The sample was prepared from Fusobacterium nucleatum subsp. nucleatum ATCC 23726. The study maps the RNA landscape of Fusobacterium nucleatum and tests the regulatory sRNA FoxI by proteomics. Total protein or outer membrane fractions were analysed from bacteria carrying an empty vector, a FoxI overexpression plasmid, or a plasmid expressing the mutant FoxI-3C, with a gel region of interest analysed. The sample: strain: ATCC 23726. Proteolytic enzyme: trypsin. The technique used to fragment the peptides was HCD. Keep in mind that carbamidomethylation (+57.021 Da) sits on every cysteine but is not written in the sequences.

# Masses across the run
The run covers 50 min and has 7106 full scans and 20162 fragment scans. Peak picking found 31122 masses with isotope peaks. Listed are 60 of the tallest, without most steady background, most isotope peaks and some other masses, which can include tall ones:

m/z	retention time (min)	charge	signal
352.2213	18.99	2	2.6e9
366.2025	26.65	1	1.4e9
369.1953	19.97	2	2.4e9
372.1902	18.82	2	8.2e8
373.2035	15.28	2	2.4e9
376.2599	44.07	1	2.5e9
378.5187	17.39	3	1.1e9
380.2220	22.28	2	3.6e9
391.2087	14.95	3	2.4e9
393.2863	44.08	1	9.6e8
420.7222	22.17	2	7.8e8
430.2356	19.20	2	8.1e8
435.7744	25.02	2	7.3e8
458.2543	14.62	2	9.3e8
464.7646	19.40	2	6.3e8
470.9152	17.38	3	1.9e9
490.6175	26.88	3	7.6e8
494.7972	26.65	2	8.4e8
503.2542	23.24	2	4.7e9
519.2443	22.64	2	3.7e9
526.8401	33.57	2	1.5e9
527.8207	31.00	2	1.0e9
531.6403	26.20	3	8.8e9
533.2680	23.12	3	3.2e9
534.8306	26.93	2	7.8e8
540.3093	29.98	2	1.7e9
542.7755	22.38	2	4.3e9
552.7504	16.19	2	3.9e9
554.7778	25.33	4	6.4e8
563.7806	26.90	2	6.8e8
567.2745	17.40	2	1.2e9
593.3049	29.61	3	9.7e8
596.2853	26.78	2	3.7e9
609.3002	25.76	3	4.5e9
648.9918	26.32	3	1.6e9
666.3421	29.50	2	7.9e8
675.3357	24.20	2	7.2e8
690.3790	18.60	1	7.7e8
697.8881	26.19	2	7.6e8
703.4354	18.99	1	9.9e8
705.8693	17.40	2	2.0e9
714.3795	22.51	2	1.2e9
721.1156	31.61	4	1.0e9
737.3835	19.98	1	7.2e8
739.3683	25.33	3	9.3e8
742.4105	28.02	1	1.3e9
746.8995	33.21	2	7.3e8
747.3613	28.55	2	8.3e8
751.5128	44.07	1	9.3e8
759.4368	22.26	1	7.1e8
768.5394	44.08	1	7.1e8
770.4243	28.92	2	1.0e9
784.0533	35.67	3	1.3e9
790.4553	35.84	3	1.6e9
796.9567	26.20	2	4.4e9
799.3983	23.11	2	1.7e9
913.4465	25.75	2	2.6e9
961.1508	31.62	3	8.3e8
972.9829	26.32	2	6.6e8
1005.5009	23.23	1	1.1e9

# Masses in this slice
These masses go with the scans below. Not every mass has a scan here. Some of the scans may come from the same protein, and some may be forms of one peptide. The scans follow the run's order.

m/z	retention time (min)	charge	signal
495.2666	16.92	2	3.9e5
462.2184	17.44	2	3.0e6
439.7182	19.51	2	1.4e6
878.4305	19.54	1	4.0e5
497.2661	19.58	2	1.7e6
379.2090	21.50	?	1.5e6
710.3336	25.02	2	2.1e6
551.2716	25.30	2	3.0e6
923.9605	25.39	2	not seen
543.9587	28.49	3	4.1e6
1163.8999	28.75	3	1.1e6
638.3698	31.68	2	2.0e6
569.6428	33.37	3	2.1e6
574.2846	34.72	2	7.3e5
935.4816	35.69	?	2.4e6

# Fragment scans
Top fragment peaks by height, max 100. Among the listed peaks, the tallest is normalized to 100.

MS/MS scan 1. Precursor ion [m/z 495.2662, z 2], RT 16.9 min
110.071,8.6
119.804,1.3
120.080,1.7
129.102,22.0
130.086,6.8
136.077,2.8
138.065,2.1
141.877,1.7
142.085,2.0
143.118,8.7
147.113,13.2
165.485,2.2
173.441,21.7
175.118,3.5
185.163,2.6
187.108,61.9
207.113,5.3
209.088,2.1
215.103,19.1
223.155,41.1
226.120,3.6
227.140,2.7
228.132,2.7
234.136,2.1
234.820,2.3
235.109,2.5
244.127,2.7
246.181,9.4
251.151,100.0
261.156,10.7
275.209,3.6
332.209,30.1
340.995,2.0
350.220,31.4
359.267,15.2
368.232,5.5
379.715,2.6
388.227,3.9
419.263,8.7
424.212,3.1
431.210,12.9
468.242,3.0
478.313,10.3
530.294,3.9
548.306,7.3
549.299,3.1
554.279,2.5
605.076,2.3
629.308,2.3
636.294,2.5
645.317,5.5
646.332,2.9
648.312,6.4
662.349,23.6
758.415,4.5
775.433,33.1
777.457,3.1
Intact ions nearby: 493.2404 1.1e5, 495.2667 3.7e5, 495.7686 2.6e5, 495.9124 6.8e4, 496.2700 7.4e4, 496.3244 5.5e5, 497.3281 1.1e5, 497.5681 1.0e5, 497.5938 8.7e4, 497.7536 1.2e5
Fragment matches: y1-18 = 129.10; y1-17 = 130.09; y1 = 147.11; a2 = 187.11; b2 = 215.10; y2 = 275.21; y4 = 419.26; y5-18 = 530.29; y5 = 548.31; y6-17 = 645.32; y6 = 662.35; y7 = 775.43
Top candidate: DVLNEGSKK
Probability correct: 99%
Could also be: none
Protein: Tryptophan--tRNA ligase (trpS, Q8RGA3)

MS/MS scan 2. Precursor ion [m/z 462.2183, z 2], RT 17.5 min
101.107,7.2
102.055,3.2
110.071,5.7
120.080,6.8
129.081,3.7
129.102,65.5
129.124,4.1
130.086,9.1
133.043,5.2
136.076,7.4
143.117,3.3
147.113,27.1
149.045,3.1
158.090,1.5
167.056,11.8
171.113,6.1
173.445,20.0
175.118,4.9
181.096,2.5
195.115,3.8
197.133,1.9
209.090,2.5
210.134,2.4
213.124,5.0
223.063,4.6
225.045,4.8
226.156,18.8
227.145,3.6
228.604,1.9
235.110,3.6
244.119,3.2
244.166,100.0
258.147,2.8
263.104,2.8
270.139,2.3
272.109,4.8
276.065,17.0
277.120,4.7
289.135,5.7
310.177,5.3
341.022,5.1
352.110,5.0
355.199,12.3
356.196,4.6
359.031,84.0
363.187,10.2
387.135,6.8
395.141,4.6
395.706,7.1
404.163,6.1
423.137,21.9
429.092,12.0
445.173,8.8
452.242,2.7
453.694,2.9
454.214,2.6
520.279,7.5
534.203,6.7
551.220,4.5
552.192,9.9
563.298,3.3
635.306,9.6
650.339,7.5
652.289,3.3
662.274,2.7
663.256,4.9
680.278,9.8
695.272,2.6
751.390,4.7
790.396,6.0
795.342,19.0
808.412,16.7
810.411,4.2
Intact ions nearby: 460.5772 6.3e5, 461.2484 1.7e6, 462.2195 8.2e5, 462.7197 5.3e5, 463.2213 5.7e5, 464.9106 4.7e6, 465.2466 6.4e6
Fragment matches: a1 = 101.11; E immonium = 102.06; F immonium = 120.08; y1-18 = 129.10; y1-17 = 130.09; C(cam) immonium = 133.04; y1 = 147.11; y2-18 = 226.16; y2 = 244.17; b2-17 = 272.11; b2 = 289.14; y3-18 = 355.20; b3-17 = 387.14; b3 = 404.16; int. CDF = 423.14; y4 = 520.28; b4-17 = 534.20; y5 = 635.31; b5-17 = 663.26; b5 = 680.28; y6 = 795.34
Top candidate: KCDFEPK
Probability correct: 99%
Could also be: none
Protein: a variant or close relative of Serine--tRNA ligase (serS, Q8RH11)

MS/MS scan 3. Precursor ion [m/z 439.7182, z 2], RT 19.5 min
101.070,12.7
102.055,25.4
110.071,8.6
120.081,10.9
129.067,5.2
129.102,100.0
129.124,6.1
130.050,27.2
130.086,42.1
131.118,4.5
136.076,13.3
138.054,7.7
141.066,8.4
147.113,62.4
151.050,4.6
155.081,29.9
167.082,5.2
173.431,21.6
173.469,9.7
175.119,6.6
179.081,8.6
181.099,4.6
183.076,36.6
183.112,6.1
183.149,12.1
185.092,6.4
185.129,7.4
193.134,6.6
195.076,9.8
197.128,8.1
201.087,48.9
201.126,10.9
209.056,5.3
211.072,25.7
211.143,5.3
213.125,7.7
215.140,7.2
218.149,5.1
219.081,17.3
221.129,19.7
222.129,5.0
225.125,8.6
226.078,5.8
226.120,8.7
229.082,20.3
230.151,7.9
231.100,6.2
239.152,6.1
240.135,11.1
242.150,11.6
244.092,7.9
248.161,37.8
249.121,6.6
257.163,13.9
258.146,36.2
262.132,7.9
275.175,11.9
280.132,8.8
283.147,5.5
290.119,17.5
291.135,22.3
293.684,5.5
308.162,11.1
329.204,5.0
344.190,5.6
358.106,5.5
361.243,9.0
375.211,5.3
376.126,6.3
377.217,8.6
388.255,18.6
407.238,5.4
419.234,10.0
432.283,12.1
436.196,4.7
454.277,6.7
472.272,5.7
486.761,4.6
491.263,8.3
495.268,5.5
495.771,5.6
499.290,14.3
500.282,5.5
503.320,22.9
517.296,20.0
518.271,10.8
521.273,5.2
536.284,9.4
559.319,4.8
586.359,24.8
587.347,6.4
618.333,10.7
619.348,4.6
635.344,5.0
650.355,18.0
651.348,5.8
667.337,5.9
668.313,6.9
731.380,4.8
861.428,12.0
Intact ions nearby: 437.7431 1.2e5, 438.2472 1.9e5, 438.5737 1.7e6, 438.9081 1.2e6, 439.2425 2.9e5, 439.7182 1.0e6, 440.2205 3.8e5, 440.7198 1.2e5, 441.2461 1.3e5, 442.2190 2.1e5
Fragment matches: a1 = 102.06; y1-18 = 129.10; y1-17 = 130.09; y1 = 147.11; b2 = 244.09; y3 = 407.24; y4-18 = 518.27; y4 = 536.28; y5 = 635.34; y6-18 = 731.38
Top candidate: ENVEM(+15.99)LK
Probability correct: 90%
Could also be: none
Protein: Serine--tRNA ligase (serS, Q8RH11)

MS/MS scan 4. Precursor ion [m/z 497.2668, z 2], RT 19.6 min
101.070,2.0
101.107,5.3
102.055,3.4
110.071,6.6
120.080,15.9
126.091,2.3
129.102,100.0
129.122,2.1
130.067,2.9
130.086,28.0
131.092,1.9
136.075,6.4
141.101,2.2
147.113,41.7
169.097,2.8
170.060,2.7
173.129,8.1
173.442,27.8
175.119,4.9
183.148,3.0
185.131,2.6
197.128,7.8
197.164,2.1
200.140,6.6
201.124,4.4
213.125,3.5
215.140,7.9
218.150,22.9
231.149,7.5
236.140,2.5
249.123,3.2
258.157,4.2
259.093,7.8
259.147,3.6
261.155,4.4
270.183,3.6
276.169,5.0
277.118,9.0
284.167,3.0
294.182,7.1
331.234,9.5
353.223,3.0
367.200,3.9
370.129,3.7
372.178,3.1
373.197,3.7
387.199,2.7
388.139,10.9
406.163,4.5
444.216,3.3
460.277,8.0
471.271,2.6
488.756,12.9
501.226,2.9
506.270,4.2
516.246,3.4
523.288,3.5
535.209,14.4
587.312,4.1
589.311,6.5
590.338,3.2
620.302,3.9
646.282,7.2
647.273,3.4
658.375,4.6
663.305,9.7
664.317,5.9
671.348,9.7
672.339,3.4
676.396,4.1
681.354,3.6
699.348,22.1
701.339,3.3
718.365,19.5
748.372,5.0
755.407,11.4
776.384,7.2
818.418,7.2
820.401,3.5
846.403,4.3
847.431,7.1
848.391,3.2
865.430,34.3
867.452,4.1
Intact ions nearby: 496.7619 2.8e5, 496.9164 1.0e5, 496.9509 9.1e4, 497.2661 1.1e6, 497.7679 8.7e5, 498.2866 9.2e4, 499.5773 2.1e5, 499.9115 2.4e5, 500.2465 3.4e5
Fragment matches: a1 = 101.11; E immonium = 102.06; F immonium = 120.08; y1-18 = 129.10; y1-17 = 130.09; y1 = 147.11; y2-18 = 200.14; y2-17 = 201.12; y2 = 218.15; b2-18 = 258.16; b2-17 = 259.15; b2 = 276.17; y3 = 331.23; int. EEI = 372.18; b3-18 = 387.20; int. FEE = 406.16; y4 = 460.28; precursor-17^2+ = 488.76; b4-18 = 516.25; y5 = 589.31; b5-17 = 646.28; b5 = 663.31; y6-17 = 701.34; y6 = 718.37; b6 = 776.38; b7 = 847.43; y7-17 = 848.39; y7 = 865.43
Top candidate: KFEEEIAK
Probability correct: 99%
Could also be: none
Protein: DegT/DnrJ/EryC1/StrS aminotransferase family protein (HMPREF0397_1958, D5RFH3)

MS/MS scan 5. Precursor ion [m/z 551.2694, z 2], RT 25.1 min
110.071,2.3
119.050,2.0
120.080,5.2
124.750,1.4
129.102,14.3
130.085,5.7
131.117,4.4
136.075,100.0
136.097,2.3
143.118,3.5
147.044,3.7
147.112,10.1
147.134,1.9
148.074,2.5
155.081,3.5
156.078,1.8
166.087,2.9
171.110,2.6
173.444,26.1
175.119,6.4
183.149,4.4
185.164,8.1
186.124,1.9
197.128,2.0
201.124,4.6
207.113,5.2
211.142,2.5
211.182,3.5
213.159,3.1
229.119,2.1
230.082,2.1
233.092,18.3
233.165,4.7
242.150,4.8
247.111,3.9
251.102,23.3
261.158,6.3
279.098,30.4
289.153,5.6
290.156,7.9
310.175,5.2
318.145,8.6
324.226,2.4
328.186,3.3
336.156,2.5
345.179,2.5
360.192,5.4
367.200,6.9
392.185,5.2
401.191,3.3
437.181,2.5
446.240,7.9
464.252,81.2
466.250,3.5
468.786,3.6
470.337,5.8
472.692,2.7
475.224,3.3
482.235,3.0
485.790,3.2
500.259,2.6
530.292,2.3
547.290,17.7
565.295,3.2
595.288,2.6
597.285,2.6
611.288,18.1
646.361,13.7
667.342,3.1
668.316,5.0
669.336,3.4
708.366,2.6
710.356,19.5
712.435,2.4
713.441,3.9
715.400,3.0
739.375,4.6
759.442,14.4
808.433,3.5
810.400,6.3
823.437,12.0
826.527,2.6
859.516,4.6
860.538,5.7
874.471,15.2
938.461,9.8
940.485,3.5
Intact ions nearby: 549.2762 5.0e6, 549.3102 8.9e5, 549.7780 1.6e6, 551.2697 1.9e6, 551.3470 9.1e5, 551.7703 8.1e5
Fragment matches: y1-18 = 129.10; y1-17 = 130.09; Y immonium = 136.08; y1 = 147.11; int. PG = 155.08; int. IV-28 = 185.16; int. DI-28 = 201.12; int. IV = 213.16; int. DI = 229.12; int. VM(+15.99) = 247.11; a2 = 251.10; b2 = 279.10; y2 = 310.18; int. PGY = 318.15; int. DIV = 328.19; y3 = 367.20; b3 = 392.19; y4-18 = 446.24; y4 = 464.25; int. DIVM(+15.99) = 475.22; y5-64 = 547.29; y5 = 611.29; y6-64 = 646.36; y6 = 710.36; y7-64 = 759.44; y7 = 823.44; y8-64 = 874.47; y8 = 938.46
Top candidate: YDIVM(+15.99)PGYK
Probability correct: 99%
Could also be: none
Protein: DegT/DnrJ/EryC1/StrS aminotransferase family protein (HMPREF0397_1958, D5RFH3)

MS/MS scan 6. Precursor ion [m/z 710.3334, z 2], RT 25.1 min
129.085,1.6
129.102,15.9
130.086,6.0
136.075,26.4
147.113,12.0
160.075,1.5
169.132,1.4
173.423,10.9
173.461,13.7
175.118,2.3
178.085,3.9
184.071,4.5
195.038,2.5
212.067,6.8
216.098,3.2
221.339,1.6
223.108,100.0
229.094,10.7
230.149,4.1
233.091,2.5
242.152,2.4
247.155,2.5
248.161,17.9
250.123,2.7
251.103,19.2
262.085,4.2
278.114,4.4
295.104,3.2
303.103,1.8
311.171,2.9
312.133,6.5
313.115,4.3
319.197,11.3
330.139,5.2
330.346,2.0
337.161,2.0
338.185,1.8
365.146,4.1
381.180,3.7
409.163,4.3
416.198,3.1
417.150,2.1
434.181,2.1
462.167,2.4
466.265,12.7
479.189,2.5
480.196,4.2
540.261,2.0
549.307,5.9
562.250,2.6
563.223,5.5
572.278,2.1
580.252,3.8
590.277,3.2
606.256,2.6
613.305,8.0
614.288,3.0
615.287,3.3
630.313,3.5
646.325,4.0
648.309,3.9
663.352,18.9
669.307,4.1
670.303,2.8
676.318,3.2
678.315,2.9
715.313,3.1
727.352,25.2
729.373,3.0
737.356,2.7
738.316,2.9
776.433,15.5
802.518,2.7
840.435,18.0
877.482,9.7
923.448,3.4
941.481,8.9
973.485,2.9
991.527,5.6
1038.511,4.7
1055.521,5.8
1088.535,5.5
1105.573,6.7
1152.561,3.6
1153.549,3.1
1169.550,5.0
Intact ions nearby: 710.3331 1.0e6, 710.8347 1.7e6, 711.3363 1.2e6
Fragment matches: y1-18 = 129.10; y1-17 = 130.09; Y immonium = 136.08; y1 = 147.11; int. NT = 216.10; a2 = 223.11; int. NN = 229.09; y2-18 = 230.15; b2-18 = 233.09; y2 = 248.16; b2 = 251.10; int. NM(+15.99) = 262.09; int. YN = 278.11; int. NNT-18 = 312.13; y3 = 319.20; int. NNT = 330.14; b3 = 365.15; b4-17 = 462.17; y4 = 466.27; b4 = 479.19; int. NM(+15.99)FA = 480.20; y5-64 = 549.31; y5 = 613.31; y6-64 = 663.35; y6 = 727.35; y7-64 = 776.43; y7 = 840.44; y8-64 = 877.48; y8-18 = 923.45; y8 = 941.48; y9-64 = 991.53; y9-17 = 1038.51; y9 = 1055.52; y10 = 1169.55
Top candidate: SYNNTINM(+15.99)FATK
Probability correct: 99%
Could also be: none
Protein: Tryptophan--tRNA ligase (trpS, Q8RGA3)

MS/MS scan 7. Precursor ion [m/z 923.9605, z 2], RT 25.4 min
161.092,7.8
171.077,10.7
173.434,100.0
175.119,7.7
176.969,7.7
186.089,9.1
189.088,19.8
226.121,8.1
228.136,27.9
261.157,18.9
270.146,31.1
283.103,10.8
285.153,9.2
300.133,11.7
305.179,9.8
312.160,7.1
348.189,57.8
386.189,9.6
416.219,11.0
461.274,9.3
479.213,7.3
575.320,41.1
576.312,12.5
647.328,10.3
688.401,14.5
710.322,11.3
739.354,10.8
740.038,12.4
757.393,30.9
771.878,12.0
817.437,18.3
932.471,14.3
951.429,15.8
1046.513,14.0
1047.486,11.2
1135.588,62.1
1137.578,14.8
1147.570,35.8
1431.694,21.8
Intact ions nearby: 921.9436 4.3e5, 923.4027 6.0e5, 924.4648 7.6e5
Fragment matches: a2 = 161.09; b2-18 = 171.08; int. QG = 186.09; b2 = 189.09; int. VQ = 228.14; y2 = 261.16; b3-18 = 270.15; int. QGN = 300.13; y3 = 348.19; b4 = 416.22; y4 = 461.27; y5 = 575.32; y6 = 688.40; y14-17^2+ = 771.88; y7 = 817.44; y8 = 932.47; y9 = 1046.51; y10 = 1147.57; y13 = 1431.69
Top candidate: STVQGNLTNDEINISNK
Probability correct: 99%
Could also be: none
Protein: BD-FAE-like domain-containing protein (HMPREF0397_0259, D5RAM4)

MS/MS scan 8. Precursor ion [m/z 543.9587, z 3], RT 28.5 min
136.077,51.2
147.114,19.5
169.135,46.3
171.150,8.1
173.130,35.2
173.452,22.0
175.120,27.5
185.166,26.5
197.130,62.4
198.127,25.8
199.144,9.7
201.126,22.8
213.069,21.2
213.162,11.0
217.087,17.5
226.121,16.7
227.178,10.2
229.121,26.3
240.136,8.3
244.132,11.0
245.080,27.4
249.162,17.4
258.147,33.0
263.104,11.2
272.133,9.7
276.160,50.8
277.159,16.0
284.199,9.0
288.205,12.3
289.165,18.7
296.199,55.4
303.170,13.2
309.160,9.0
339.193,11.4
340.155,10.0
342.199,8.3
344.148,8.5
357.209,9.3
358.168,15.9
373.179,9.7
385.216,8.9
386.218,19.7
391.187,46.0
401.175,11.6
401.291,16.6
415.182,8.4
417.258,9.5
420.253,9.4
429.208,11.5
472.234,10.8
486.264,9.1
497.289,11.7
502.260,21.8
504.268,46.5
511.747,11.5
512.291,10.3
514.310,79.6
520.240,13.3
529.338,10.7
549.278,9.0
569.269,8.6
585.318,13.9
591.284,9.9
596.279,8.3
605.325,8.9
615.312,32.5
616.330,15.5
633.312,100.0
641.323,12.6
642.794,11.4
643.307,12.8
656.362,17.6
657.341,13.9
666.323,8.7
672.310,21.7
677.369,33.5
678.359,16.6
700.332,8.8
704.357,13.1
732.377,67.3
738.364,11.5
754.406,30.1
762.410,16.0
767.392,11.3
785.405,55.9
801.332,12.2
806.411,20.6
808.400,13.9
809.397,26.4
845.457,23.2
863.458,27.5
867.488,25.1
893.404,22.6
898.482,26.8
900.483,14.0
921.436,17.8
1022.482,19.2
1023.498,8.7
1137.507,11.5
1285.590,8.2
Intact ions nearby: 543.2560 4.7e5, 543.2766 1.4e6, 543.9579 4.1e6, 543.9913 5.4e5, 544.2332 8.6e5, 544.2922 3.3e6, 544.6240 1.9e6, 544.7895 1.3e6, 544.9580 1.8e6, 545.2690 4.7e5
Fragment matches: y1 = 147.11; y2-18 = 258.15; y2 = 276.16; int. DLD = 344.15; b3 = 357.21; y3-18 = 373.18; y3 = 391.19; int. DLDA = 415.18; y4-18 = 486.26; y4 = 504.27; b5 = 585.32; y5 = 633.31; b6 = 656.36; y6 = 732.38; b7-18 = 767.39; b7 = 785.41; y7 = 845.46; b8 = 898.48
Top candidate: IKDLDAELVEIDEK
Probability correct: 99%
Could also be: none
Protein: Serine--tRNA ligase (serS, Q8RH11)

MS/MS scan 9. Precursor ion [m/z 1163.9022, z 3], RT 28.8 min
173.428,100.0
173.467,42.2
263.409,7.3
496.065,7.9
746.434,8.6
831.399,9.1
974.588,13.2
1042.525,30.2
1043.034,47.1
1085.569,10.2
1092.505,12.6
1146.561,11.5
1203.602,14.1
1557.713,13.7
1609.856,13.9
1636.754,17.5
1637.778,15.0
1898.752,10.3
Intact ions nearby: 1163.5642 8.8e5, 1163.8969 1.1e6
Fragment matches: no assignments
Top candidate: no peptide assigned

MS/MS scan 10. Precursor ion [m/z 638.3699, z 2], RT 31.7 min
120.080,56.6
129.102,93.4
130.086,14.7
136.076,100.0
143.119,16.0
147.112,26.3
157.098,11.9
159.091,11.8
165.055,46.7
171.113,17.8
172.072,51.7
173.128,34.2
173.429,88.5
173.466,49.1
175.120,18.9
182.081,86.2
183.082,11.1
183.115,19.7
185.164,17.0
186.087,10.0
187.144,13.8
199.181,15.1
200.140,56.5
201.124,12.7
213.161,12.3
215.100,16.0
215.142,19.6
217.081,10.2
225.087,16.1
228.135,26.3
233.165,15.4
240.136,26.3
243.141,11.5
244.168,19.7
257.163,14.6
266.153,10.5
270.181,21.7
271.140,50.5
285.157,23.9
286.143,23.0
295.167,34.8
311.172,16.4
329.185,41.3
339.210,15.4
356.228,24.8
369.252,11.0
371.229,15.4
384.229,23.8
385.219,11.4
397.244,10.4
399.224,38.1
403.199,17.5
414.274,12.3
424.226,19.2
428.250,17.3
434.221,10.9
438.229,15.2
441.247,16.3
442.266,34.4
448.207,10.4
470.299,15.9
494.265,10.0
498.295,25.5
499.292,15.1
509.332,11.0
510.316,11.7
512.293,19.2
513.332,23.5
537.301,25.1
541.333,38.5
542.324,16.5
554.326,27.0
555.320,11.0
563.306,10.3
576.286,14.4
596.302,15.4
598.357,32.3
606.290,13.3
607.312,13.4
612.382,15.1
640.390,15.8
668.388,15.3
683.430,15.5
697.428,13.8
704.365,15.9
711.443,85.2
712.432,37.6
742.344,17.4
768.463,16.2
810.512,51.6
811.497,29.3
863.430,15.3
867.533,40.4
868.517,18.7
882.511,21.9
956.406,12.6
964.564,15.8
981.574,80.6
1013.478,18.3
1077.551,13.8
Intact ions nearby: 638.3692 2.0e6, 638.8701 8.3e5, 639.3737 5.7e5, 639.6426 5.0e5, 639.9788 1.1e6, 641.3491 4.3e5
Fragment matches: Y immonium = 136.08; y1 = 182.08; b2-17 = 183.12; b2 = 200.14; int. IVG = 270.18; int. VGN = 271.14; int. GNI = 285.16; y2 = 295.17; b3-18 = 311.17; b3 = 329.19; b7^2+ = 356.23; int. VGLV = 369.25; int. KEI = 371.23; b8-17^2+ = 397.24; int. EIVG = 399.22; a4 = 414.27; b4 = 442.27; int. KEIV = 470.30; b5 = 541.33; b6 = 598.36; b7 = 711.44; b8 = 810.51; b9 = 867.53; b10 = 981.57
Top candidate: AKEIVGLVGNIY
Probability correct: 99%
Could also be: none
Protein: Tryptophan--tRNA ligase (trpS, Q8RGA3)

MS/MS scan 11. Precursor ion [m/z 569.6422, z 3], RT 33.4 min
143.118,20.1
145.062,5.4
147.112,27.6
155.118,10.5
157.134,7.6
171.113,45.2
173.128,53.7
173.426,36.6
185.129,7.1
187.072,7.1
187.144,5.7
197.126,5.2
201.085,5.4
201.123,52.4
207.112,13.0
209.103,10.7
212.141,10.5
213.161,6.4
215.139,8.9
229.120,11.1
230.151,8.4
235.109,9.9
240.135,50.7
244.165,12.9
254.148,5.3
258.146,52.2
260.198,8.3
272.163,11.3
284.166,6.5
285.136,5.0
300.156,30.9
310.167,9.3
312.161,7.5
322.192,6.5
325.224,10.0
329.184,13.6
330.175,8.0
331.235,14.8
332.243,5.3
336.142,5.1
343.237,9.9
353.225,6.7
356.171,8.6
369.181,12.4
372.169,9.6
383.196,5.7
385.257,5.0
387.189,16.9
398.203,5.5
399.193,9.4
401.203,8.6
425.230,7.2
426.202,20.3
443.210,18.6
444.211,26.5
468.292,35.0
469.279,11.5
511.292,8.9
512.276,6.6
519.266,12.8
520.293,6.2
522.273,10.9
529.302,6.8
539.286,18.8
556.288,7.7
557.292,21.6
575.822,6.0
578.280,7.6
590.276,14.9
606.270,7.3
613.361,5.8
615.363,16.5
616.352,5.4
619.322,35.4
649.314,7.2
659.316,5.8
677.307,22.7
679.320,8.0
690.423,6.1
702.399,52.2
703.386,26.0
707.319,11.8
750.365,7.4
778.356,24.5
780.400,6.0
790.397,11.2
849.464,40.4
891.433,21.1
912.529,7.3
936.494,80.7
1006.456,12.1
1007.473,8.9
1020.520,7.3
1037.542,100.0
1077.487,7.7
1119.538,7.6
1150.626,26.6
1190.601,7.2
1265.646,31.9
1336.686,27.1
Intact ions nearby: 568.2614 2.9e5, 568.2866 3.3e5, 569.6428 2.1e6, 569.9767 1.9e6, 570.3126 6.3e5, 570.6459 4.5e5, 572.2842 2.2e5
Fragment matches: a2 = 143.12; int. GS = 145.06; y1 = 147.11; int. IA-28 = 157.13; b2 = 171.11; int. SI-28 = 173.13; int. IA = 185.13; int. AD = 187.07; int. IT-28 = 187.14; int. SI = 201.12; int. SF-28 = 207.11; int. HA = 209.10; int. IT = 215.14; int. DI = 229.12; a3 = 230.15; int. SF = 235.11; b3-18 = 240.14; int. SIA-18 = 254.15; b3 = 258.15; y2 = 260.20; int. SIA = 272.16; int. FH = 285.14; int. IAD = 300.16; int. GSIA = 329.18; y3 = 331.24; b4-18 = 353.23; int. FHA = 356.17; int. SFH = 372.17; int. SIAD = 387.19; int. ADIT = 401.20; y7^2+ = 425.23; y4 = 468.29; y9^2+ = 519.27; a6 = 529.30; b6-18 = 539.29; b6 = 557.29; y10^2+ = 575.82; y5 = 615.36; y6 = 702.40; y7 = 849.46; y8 = 936.49; y9-17 = 1020.52; y9 = 1037.54; y10 = 1150.63; y11 = 1265.65; y12 = 1336.69
Top candidate: IGSIADITSFSFHAIK
Probability correct: 99%
Could also be: none
Protein: DegT/DnrJ/EryC1/StrS aminotransferase family protein (HMPREF0397_1958, D5RFH3)

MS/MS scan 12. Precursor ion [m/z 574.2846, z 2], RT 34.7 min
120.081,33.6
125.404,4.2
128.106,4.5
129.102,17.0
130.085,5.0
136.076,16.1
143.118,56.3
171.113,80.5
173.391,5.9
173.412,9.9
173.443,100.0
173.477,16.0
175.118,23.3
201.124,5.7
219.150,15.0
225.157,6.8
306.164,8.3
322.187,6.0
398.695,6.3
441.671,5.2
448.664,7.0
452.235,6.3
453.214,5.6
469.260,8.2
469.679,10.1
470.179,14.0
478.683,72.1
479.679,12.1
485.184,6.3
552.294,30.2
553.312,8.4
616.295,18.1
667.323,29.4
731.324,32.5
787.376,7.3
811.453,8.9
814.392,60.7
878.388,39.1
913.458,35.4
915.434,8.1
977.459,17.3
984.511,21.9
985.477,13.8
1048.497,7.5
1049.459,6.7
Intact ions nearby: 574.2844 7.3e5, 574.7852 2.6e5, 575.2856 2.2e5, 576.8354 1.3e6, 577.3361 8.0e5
Fragment matches: F immonium = 120.08; a2 = 143.12; b2 = 171.11; y1 = 175.12; y2 = 322.19; y3-17 = 452.24; y3 = 469.26; y4-64 = 552.29; y4 = 616.30; y5-64 = 667.32; y5 = 731.32; y6-64 = 814.39; y6 = 878.39; y7-64 = 913.46; y7 = 977.46; y8 = 1048.50
Top candidate: VAVFDM(+15.99)FFR
Probability correct: 99%
Could also be: none
Protein: Nicotinate phosphoribosyltransferase (pncB, D5RBZ8)

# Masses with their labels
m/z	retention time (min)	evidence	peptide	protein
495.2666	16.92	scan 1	DVLNEGSKK	trpS
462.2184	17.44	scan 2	KCDFEPK	a variant or close relative of serS
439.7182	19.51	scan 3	ENVEM(+15.99)LK	serS
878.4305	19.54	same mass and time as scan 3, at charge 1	ENVEM(+15.99)LK	serS
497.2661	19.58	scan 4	KFEEEIAK	DegT/DnrJ/EryC1/StrS aminotransferase family protein (D5RFH3)
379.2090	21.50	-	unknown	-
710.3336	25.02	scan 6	SYNNTINM(+15.99)FATK	trpS
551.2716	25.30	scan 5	YDIVM(+15.99)PGYK	DegT/DnrJ/EryC1/StrS aminotransferase family protein (D5RFH3)
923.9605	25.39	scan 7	STVQGNLTNDEINISNK	BD-FAE-like domain-containing protein (D5RAM4)
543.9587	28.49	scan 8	IKDLDAELVEIDEK	serS
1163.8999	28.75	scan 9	unknown	-
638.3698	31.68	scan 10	AKEIVGLVGNIY	trpS
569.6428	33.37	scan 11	IGSIADITSFSFHAIK	DegT/DnrJ/EryC1/StrS aminotransferase family protein (D5RFH3)
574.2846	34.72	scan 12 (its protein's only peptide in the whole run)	VAVFDM(+15.99)FFR	pncB (rests on one peptide)
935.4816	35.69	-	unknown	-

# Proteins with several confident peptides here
- Scans 1, 6 and 10: 3 peptides of Tryptophan--tRNA ligase (trpS, Q8RGA3). These scans cover residues 195-206, 294-302 and 314-325 of its 325 residues.
- Scans 2, 3 and 8: 3 peptides of Serine--tRNA ligase (serS, Q8RH11) or of its close relatives.
- Scans 4, 5 and 11: 3 peptides of DegT/DnrJ/EryC1/StrS aminotransferase family protein (HMPREF0397_1958, D5RFH3). These scans cover residues 44-51, 191-206 and 256-264 of its 409 residues.